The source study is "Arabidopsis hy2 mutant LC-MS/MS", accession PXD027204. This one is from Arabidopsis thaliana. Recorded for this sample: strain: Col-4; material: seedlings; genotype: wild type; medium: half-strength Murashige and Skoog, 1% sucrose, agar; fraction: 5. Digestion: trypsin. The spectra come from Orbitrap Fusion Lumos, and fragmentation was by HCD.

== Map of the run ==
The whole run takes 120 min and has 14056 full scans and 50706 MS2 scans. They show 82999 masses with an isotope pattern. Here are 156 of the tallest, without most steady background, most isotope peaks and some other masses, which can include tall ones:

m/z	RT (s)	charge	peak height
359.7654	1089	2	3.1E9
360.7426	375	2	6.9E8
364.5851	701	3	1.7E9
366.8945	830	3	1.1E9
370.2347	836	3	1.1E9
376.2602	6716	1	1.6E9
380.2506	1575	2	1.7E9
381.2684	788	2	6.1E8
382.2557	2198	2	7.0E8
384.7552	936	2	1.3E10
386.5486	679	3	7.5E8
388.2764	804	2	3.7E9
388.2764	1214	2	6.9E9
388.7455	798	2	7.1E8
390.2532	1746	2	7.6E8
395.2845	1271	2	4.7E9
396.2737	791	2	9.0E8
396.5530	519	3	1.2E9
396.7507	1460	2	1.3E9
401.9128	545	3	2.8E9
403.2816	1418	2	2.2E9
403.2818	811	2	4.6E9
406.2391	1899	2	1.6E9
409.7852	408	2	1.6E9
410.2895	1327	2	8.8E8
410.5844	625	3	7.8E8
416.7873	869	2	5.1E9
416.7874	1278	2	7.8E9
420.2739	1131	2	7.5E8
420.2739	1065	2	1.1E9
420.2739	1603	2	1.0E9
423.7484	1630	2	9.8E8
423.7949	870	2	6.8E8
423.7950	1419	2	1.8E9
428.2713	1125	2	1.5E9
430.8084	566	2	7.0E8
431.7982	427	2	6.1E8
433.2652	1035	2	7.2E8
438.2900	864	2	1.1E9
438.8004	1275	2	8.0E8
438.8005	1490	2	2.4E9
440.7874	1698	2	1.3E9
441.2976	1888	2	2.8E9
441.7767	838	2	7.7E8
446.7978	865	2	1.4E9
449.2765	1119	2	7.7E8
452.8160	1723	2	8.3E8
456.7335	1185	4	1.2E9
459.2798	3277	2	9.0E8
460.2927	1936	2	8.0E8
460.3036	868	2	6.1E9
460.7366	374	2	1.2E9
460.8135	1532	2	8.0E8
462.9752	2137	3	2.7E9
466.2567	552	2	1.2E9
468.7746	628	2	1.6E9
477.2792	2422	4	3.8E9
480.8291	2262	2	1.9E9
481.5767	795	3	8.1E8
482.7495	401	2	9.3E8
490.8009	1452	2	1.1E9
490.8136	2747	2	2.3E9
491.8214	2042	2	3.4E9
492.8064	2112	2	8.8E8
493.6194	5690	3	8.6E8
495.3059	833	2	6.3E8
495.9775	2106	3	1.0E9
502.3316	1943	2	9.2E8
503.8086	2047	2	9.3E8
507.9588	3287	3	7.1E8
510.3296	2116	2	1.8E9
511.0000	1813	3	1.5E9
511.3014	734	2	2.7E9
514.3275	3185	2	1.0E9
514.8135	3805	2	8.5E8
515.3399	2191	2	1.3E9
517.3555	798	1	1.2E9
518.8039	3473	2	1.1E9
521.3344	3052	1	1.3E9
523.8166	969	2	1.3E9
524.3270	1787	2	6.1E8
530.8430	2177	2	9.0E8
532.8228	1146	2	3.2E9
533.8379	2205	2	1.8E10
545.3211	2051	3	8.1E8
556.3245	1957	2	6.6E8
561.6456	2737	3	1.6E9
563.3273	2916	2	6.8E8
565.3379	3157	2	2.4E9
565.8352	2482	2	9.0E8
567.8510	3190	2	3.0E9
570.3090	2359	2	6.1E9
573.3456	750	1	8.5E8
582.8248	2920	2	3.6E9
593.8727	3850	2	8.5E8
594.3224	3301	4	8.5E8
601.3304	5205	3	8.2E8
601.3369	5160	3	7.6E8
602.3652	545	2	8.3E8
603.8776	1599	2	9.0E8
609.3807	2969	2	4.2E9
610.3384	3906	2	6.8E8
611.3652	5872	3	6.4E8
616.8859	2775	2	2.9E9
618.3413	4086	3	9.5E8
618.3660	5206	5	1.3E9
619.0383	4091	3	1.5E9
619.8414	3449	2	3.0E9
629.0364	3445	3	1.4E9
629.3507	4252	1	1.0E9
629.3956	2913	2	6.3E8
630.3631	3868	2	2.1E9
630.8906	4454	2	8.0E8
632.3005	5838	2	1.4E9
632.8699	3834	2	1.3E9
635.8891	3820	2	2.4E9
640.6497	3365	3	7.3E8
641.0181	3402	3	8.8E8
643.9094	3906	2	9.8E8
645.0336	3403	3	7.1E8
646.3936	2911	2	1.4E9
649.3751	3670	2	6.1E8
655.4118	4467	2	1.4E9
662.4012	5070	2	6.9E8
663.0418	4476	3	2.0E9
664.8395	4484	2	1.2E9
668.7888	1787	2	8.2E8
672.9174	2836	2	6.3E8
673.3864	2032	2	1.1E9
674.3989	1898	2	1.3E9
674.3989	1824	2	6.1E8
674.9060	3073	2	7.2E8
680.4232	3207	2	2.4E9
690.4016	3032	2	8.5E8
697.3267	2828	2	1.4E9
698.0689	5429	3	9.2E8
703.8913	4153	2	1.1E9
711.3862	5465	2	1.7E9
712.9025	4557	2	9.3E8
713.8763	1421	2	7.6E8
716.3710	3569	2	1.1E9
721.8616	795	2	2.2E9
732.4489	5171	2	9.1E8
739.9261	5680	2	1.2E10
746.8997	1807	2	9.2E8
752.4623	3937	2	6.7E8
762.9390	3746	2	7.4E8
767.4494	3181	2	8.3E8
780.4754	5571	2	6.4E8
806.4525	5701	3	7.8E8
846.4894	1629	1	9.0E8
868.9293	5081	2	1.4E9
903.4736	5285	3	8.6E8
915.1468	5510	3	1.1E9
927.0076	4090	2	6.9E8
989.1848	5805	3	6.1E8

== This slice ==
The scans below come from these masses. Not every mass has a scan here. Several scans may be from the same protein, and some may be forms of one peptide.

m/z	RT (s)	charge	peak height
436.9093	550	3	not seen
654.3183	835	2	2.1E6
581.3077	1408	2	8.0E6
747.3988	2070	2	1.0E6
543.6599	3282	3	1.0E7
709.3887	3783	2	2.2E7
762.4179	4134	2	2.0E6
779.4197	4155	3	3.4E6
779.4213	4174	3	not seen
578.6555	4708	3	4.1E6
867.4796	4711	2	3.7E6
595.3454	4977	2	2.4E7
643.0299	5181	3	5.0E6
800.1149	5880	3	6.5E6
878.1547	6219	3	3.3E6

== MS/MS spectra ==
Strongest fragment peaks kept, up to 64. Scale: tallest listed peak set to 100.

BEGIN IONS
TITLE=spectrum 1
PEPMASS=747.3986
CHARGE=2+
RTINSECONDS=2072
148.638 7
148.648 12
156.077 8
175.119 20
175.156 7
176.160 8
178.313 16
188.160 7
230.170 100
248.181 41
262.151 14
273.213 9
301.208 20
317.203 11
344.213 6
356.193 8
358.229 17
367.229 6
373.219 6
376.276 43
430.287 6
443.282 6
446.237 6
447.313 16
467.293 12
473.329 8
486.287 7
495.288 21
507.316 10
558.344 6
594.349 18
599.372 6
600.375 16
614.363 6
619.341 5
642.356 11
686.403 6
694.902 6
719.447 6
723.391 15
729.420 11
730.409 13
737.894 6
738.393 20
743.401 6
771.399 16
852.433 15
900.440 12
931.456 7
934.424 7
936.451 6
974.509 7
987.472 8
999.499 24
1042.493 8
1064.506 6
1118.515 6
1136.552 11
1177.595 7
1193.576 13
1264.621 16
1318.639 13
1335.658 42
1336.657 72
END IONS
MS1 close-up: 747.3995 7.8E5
Marked peaks:
y1+	376.276
y2+	507.316
y3+	594.349
y4+	723.391
y5+	852.433
y6+	999.499
y7+	1136.552
y8+	1193.576
b1+	301.208
b2+	358.229
b3+	495.288
b4+	642.356
b5+	771.399
b6+	900.440
b7+	987.472
b8+	1118.515
a1+	273.213
a3+	467.293
a4+	614.363
a5+	743.401
prec-H2O++	738.393
cleaved tag	230.170
Interpretation: (tmt)-AGHFEESMK(tmt) (firm)
From: Cell division control protein 48 homolog D (CDC48D, Q9SCN8)

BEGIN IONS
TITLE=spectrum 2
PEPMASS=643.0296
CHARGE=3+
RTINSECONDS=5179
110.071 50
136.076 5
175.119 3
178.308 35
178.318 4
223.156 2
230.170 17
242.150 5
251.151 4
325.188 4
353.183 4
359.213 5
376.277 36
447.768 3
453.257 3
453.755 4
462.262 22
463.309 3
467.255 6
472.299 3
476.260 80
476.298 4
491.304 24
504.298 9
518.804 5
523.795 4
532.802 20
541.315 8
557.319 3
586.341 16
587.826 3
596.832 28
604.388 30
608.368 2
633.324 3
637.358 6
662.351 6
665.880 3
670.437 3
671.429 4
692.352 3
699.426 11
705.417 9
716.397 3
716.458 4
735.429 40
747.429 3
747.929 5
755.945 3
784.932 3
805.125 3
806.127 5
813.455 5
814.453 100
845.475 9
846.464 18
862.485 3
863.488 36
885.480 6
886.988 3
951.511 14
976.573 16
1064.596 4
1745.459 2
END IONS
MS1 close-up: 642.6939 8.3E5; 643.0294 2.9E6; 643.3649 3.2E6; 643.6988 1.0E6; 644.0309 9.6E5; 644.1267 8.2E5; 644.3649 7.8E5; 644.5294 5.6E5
Marked peaks:
y1+	376.277
y2+	491.304
y3+	604.388
y4+	735.429
y5+	863.488
y6+	976.573
y7++	557.319
y11++	784.932
b1+	359.213
b2+	472.299
b3+	586.341
b4+	699.426
b5+	814.453
b6+	951.511
b6++	476.260
b7+	1064.596
b7++	532.802
b8++	596.832
b9++	662.351
y5-H2O+	845.475
y5-NH3+	846.464
b6-H2O++	467.255
b7-H2O++	523.795
b8-H2O++	587.826
a4+	671.429
prec-NH3+++	637.358
int(HL-CO)	223.156
int(LQ)	242.150
int(HL)	251.151
immonium H	110.071
cleaved tag	230.170
Interpretation: (tmt)-EINLDHLQMLDK(tmt) (firm)
From: Sister chromatid cohesion protein PDS5 homolog A (PDS5A, B6EUB3)

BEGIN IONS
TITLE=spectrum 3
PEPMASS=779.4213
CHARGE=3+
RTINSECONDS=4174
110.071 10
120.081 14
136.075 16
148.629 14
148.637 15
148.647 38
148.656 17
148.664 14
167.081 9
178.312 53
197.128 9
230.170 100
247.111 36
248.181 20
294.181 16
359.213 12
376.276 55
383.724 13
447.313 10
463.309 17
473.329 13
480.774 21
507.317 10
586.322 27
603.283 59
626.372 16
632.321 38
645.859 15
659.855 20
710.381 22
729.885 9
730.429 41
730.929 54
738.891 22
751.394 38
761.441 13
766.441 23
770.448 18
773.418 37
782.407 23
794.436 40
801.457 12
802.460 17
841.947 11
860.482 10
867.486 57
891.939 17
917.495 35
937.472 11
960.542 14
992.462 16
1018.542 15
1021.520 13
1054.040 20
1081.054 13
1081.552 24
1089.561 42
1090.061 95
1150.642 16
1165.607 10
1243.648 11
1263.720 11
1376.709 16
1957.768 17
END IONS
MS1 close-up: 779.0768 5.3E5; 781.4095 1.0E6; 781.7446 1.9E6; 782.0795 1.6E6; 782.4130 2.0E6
Marked peaks:
y1+	376.276
y2+	463.309
y3+	626.372
y6+	917.495
y7+	1018.542
y8+	1165.607
y10+	1376.709
y11++	867.486
b1+	359.213
b3+	603.283
b4+	960.542
b4++	480.774
b6++	586.322
b7++	659.855
b8++	710.381
b9++	738.891
b10++	782.407
b12++	937.472
b9-H2O++	729.885
prec-H2O+++	773.418
immonium F	120.081
immonium Y	136.075
cleaved tag	230.170
Interpretation: (tmt)-EEDK(tmt)PNFTGSFYSK(tmt) (firm)
From: Trifunctional UDP-glucose 4,6-dehydratase/UDP-4-keto-6-deoxy-D-glucose 3,5-epimerase/UDP-4-keto-L-rhamnose-reductase RHM3 (RHM3, Q9LH76)

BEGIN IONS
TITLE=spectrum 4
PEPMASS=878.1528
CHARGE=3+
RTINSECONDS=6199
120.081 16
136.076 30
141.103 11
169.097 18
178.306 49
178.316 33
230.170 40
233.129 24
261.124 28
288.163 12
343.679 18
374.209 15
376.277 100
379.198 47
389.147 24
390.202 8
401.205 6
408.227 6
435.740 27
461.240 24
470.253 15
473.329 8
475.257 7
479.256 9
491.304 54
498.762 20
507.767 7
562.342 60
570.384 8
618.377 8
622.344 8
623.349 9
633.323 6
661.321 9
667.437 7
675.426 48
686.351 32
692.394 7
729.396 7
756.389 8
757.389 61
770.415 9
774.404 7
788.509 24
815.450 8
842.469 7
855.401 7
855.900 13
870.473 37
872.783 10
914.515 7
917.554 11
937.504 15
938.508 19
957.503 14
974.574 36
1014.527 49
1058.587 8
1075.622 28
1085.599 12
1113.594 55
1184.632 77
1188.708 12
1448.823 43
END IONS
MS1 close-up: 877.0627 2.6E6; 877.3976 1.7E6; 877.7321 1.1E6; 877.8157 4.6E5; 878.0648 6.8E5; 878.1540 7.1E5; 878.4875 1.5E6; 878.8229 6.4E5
Marked peaks:
y1+	376.277
y2+	491.304
y3+	562.342
y4+	675.426
y5+	788.509
y6+	917.554
y7+	974.574
y8+	1075.622
y9+	1188.708
y11+	1448.823
y18+++	692.394
b1+	390.202
b2+	461.240
b4+	686.351
b5+	757.389
b6+	870.473
b7+	957.503
b8+	1014.527
b9+	1113.594
b10+	1184.632
y8-NH3+	1058.587
a5+	729.396
a9+	1085.599
int(AP-CO)	141.103
int(AP)	169.097
int(PY-CO)	233.129
int(PY)	261.124
int(PYL)	374.209
int(LTGE)	401.205
int(PYLT)	475.257
int(PYLTGE)	661.321
immonium Y	136.076
cleaved tag	230.170
Interpretation: (tmt)-C(cam)APQALSGVAPYLTGELLADK(tmt) (firm)
From: Sister chromatid cohesion protein PDS5 homolog A (PDS5A, B6EUB3)

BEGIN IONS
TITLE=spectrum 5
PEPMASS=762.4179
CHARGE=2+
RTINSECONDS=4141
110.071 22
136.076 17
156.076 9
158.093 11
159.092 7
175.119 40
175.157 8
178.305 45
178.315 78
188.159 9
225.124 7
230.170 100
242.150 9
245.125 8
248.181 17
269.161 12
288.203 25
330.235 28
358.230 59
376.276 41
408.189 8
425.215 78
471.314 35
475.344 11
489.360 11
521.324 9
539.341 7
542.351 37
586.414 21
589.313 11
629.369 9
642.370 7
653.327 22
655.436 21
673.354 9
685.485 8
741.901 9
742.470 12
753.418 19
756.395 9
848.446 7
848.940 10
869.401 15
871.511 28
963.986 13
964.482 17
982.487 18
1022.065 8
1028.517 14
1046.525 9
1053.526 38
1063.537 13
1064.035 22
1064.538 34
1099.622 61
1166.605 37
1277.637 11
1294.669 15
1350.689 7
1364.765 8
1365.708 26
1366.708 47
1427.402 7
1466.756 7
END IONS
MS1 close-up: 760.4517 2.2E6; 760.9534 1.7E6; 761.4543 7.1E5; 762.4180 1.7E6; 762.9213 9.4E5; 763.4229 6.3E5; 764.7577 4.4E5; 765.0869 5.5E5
Marked peaks:
y1+	175.119
y3+	425.215
y5+	653.327
y7+	869.401
y8+	982.487
y9+	1053.526
y10+	1166.605
b1+	358.230
b2+	471.314
b3+	542.351
b4+	655.436
b5+	742.470
b6+	871.511
b8+	1099.622
y1-NH3+	158.093
y2-NH3+	245.125
y3-NH3+	408.189
y8-H2O+	964.482
a1+	330.235
prec-H2O++	753.418
immonium Y	136.076
cleaved tag	230.170
Interpretation: (tmt)-QLALSEIDYSR (firm)
From: Plastid division protein PDV2 (PDV2, Q9XII1)

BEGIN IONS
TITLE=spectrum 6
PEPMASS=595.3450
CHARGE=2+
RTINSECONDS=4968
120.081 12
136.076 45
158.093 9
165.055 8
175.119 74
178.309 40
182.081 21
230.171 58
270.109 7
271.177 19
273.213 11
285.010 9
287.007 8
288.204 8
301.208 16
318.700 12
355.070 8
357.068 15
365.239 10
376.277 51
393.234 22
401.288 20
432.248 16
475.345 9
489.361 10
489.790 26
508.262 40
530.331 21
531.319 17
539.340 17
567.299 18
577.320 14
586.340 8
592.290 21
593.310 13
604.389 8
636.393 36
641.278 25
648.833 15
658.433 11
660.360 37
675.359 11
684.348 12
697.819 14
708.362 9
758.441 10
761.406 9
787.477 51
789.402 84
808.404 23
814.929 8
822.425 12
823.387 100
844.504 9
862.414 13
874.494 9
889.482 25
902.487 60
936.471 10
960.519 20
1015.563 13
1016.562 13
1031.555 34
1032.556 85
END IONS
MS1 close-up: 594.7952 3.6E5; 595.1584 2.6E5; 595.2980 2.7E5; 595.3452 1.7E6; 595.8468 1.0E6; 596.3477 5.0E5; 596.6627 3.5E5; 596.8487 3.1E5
Marked peaks:
y1+	175.119
y2+	288.204
y3+	401.288
y4+	530.331
y6+	758.441
y7+	889.482
b1+	301.208
b2+	432.248
b3+	531.319
b4+	660.360
b5+	789.402
b6+	902.487
b7+	1015.563
y1-NH3+	158.093
y2-NH3+	271.177
a1+	273.213
a5+	761.406
a6+	874.494
prec-H2O++	586.340
cleaved tag	230.171
b7+ 13C	1016.562
Interpretation: (tmt)-AMVEELLR (firm)
From: Trifunctional UDP-glucose 4,6-dehydratase/UDP-4-keto-6-deoxy-D-glucose 3,5-epimerase/UDP-4-keto-L-rhamnose-reductase RHM3 (RHM3, Q9LH76) (or a close relative)

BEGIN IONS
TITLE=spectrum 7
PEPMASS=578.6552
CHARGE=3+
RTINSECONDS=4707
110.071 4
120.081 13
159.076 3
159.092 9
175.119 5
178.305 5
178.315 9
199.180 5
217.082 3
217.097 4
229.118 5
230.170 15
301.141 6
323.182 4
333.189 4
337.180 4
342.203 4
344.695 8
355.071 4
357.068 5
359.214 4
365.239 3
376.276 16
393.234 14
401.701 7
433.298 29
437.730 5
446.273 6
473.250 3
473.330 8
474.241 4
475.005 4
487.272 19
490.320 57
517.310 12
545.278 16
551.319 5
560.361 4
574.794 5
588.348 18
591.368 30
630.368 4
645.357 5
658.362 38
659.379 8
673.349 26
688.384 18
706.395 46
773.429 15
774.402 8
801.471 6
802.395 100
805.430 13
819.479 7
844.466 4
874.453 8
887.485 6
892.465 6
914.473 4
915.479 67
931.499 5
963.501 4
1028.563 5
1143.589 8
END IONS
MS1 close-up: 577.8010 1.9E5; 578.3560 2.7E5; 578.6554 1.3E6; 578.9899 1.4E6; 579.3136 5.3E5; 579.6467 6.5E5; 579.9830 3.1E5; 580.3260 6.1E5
Marked peaks:
y1+	376.276
y2+	433.298
y3+	490.320
y4+	591.368
y5+	706.395
y6+	819.479
b1+	359.214
b2+	487.272
b3+	673.349
b4+	802.395
b5+	915.479
b6+	1028.563
b7+	1143.589
y5-H2O++	344.695
y6-H2O+	801.471
a3+	645.357
a4+	774.402
a5+	887.485
int(TG)	159.076
int(DT)	217.082
int(ID)	229.118
int(LID)	342.203
immonium W	159.092
cleaved tag	230.170
Interpretation: (tmt)-EQWELIDTGGK(tmt) (firm)
From: Sister chromatid cohesion protein PDS5 homolog A (PDS5A, B6EUB3)
Likely interfering peptide: (tmt)-DEALFSANAAALASR (3+), giving y1+ 175.119, y3+ 333.189, y4+ 446.273, b2+ 474.241, y5+ 517.310, b3+ 545.278, y6+ 588.348, b4+ 658.362, y8+ 773.429, b5+ 805.430, y9+ 844.466, b6+ 892.465, y10+ 931.499, b7+ 963.501

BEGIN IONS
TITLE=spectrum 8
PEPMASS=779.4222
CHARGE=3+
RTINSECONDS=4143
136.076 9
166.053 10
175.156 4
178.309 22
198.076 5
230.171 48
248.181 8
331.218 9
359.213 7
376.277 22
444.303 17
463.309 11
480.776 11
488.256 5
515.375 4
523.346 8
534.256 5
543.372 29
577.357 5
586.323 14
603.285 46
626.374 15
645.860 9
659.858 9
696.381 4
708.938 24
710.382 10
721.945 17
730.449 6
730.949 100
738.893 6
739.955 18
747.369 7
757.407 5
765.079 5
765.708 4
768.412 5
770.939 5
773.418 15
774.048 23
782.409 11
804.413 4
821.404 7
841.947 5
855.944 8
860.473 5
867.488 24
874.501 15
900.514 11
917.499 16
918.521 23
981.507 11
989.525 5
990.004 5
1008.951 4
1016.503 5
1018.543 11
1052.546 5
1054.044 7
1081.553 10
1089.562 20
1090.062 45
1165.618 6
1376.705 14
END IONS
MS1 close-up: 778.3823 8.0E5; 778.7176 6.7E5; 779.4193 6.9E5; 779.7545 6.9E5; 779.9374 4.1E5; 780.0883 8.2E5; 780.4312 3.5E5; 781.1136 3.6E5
Same precursor as scan 3. Shared peaks include scan 3's y1+, y2+, y3+, y6+, y7+, y8+, y10+ and y11++.
Marked peaks:
y1+	376.277
y2+	463.309
y3+	626.374
y5+	860.473
y6+	917.499
y7+	1018.543
y8+	1165.618
y10+	1376.705
y11++	867.488
y13++	989.525
b1+	359.213
b2+	488.256
b3+	603.285
b4++	480.776
b6++	586.323
b7++	659.858
b8++	710.382
b9++	738.893
b10++	782.409
b11++	855.944
a1+	331.218
prec-H2O+++	773.418
immonium Y	136.076
cleaved tag	230.171
Interpretation: (tmt)-EEDK(tmt)PNFTGSFYSK(tmt) (firm)
From: Trifunctional UDP-glucose 4,6-dehydratase/UDP-4-keto-6-deoxy-D-glucose 3,5-epimerase/UDP-4-keto-L-rhamnose-reductase RHM3 (RHM3, Q9LH76)

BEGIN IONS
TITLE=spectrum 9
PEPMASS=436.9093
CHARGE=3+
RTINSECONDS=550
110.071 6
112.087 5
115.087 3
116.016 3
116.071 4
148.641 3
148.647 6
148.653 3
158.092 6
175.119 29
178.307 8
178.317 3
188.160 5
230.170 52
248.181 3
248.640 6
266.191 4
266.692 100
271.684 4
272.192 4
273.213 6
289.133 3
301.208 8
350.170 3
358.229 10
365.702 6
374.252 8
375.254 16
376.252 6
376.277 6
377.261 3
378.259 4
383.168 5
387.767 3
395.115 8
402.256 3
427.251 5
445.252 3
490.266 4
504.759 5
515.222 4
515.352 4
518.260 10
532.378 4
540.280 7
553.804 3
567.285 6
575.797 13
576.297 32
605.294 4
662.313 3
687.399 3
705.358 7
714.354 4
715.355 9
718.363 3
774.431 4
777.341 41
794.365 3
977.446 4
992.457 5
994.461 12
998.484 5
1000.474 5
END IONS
Marked peaks:
y1+	175.119
y2+	532.378
y2++	266.692
y7++	504.759
b1+	301.208
b2+	358.229
b3+	518.260
b4+	605.294
b5+	662.313
b6+	777.341
y1-NH3+	158.092
y2-NH3+	515.352
y4-NH3+	687.399
y5-NH3+	774.431
a1+	273.213
a3+	490.266
immonium R-NH3	112.087
cleaved tag	230.170
Interpretation: (tmt)-AGC(cam)SGDK(tmt)R (firm)
From: Trifunctional UDP-glucose 4,6-dehydratase/UDP-4-keto-6-deoxy-D-glucose 3,5-epimerase/UDP-4-keto-L-rhamnose-reductase RHM3 (RHM3, Q9LH76)

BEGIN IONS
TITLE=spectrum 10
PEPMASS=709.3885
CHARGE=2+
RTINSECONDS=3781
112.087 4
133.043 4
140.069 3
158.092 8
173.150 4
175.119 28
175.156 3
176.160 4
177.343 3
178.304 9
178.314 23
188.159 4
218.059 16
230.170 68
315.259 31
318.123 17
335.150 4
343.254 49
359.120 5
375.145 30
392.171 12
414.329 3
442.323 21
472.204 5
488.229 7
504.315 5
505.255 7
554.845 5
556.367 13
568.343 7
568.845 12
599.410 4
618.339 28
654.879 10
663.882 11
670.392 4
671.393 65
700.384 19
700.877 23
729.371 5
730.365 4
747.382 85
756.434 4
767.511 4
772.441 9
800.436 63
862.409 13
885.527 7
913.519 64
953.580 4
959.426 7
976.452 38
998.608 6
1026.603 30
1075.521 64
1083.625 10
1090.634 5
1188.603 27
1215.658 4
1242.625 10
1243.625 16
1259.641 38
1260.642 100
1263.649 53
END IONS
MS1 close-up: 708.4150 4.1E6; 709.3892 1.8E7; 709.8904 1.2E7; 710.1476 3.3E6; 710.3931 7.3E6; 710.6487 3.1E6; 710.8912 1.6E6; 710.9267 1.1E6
Marked peaks:
y1+	175.119
y2+	335.150
y3+	392.171
y4+	505.255
y5+	618.339
y6+	747.382
y7+	862.409
y8+	976.452
y9+	1075.521
b1+	343.254
b2+	442.323
b3+	556.367
b4+	671.393
b5+	800.436
b6+	913.519
b7+	1026.603
b8+	1083.625
y1-NH3+	158.092
y2-NH3+	318.123
y3-NH3+	375.145
y4-NH3+	488.229
y6-H2O+	729.371
y8-NH3+	959.426
a1+	315.259
a2+	414.329
a5+	772.441
a6+	885.527
a7+	998.608
prec-H2O++	700.384
prec-NH3++	700.877
int(GC(cam))	218.059
int(NDE)	359.120
int(NDEL)	472.204
immonium R-NH3	112.087
immonium C(cam)	133.043
cleaved tag	230.170
Interpretation: (tmt)-LVNDELIGC(cam)R (firm)
From: Sister chromatid cohesion protein PDS5 homolog A (PDS5A, B6EUB3)

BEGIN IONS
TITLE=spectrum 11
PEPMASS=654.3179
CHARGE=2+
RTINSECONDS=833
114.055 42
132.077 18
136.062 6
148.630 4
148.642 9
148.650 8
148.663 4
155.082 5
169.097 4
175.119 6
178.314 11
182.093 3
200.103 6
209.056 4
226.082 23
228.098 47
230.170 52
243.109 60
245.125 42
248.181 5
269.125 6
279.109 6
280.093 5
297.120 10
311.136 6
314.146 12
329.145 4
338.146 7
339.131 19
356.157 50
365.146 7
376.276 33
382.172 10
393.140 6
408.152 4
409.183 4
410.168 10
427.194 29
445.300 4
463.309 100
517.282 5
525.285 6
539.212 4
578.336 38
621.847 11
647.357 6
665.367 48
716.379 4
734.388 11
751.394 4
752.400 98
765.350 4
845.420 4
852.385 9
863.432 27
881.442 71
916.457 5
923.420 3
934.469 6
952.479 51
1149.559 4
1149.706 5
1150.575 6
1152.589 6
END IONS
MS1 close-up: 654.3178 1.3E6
Marked peaks:
y1+	376.276
y2+	463.309
y3+	578.336
y4+	665.367
y5+	752.400
y6+	881.442
y7+	952.479
b1+	114.055
b2+	228.098
b3+	356.157
b4+	427.194
y2-H2O+	445.300
y4-H2O+	647.357
y5-H2O+	734.388
y6-H2O+	863.432
y7-H2O+	934.469
b3-H2O+	338.146
b3-NH3+	339.131
b4-H2O+	409.183
b4-NH3+	410.168
b5-NH3+	539.212
a2+	200.103
int(NQ)	243.109
int(QAE-H2O)	311.136
int(NQA)	314.146
int(QAE)	329.145
cleaved tag	230.170
Interpretation: (ac)-ANQAESSDSK(tmt) (firm)
From: Cell division control protein 48 homolog D (CDC48D, Q9SCN8)

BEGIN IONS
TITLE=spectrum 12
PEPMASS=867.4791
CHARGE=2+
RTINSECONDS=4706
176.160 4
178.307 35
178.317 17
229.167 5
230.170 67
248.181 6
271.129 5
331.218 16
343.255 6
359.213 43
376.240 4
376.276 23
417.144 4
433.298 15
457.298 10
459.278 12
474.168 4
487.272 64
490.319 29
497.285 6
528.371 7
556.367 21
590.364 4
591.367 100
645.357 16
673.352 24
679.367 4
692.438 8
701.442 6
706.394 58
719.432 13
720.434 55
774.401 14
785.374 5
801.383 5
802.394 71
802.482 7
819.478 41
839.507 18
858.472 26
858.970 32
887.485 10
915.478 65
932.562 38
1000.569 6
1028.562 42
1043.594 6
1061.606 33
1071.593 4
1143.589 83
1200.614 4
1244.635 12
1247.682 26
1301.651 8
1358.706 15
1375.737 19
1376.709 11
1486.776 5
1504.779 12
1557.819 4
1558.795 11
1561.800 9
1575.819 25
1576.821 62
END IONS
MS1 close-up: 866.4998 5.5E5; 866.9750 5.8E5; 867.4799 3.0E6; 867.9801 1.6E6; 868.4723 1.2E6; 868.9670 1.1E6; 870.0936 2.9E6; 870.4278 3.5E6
The same neutral mass as scan 7, at another charge and at about the same time. Recurring here: scan 7's b6+, b7+, y1+, y2+, y3+, y4+, y5+ and y6+.
Marked peaks:
y1+	376.276
y2+	433.298
y3+	490.319
y4+	591.367
y5+	706.394
y6+	819.478
y7+	932.562
y8+	1061.606
y9+	1247.682
y10+	1375.737
b1+	359.213
b2+	487.272
b3+	673.352
b4+	802.394
b5+	915.478
b6+	1028.562
b7+	1143.589
b8+	1244.635
b9+	1301.651
y8-H2O+	1043.594
y10-H2O++	679.367
b4-NH3+	785.374
a1+	331.218
a2+	459.278
a3+	645.357
a4+	774.401
a5+	887.485
a6+	1000.569
prec-H2O++	858.472
prec-NH3++	858.970
cleaved tag	230.170
Interpretation: (tmt)-EQWELIDTGGK(tmt) (firm)
From: Sister chromatid cohesion protein PDS5 homolog A (PDS5A, B6EUB3)

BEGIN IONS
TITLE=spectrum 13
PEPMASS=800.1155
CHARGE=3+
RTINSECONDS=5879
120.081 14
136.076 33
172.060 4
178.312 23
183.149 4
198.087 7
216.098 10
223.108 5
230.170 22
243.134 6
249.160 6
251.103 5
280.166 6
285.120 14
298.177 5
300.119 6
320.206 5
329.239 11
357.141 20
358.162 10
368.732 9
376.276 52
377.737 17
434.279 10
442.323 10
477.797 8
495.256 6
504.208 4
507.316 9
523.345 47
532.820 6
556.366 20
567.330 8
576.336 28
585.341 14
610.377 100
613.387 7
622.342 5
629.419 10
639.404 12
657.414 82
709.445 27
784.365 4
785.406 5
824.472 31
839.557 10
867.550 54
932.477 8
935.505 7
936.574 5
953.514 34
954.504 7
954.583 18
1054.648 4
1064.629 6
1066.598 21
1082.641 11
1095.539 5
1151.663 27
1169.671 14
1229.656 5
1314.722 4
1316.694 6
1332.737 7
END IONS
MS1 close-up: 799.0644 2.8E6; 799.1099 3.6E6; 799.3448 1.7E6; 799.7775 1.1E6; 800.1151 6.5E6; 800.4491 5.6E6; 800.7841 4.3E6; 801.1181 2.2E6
Marked peaks: none
Interpretation: none found

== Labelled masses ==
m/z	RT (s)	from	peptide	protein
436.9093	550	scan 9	(tmt)-AGC(cam)SGDK(tmt)R	RHM3
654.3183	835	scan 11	(ac)-ANQAESSDSK(tmt)	CDC48D
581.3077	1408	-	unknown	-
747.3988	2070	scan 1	(tmt)-AGHFEESMK(tmt)	CDC48D
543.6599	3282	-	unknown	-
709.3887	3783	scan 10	(tmt)-LVNDELIGC(cam)R	PDS5A
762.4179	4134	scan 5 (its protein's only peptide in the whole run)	(tmt)-QLALSEIDYSR	PDV2 (rests on one peptide)
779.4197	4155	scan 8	(tmt)-EEDK(tmt)PNFTGSFYSK(tmt)	RHM3
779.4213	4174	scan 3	(tmt)-EEDK(tmt)PNFTGSFYSK(tmt)	RHM3
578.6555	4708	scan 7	(tmt)-EQWELIDTGGK(tmt)	PDS5A
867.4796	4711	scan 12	(tmt)-EQWELIDTGGK(tmt)	PDS5A
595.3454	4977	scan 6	(tmt)-AMVEELLR	RHM3 (or a close relative)
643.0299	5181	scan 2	(tmt)-EINLDHLQMLDK(tmt)	PDS5A
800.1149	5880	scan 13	unknown	-
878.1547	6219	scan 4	(tmt)-C(cam)APQALSGVAPYLTGELLADK(tmt)	PDS5A

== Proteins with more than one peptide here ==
- Scans 1 and 11: 2 peptides of Cell division control protein 48 homolog D (CDC48D, Q9SCN8). These scans cover residues 2-11 and 736-744 of its 815 residues.
- Scans 2, 4, 7, 10 and 12: 4 peptides of Sister chromatid cohesion protein PDS5 homolog A (PDS5A, B6EUB3). These scans cover residues 258-278, 1190-1201, 1362-1371 and 1414-1424 of its 1605 residues.
- Scans 3, 6, 8 and 9: 3 peptides of Trifunctional UDP-glucose 4,6-dehydratase/UDP-4-keto-6-deoxy-D-glucose 3,5-epimerase/UDP-4-keto-L-rhamnose-reductase RHM3 (RHM3, Q9LH76). These scans cover residues 371-378, 500-513 and 516-523 of its 664 residues. 1 of the peptides could also come from a close relative.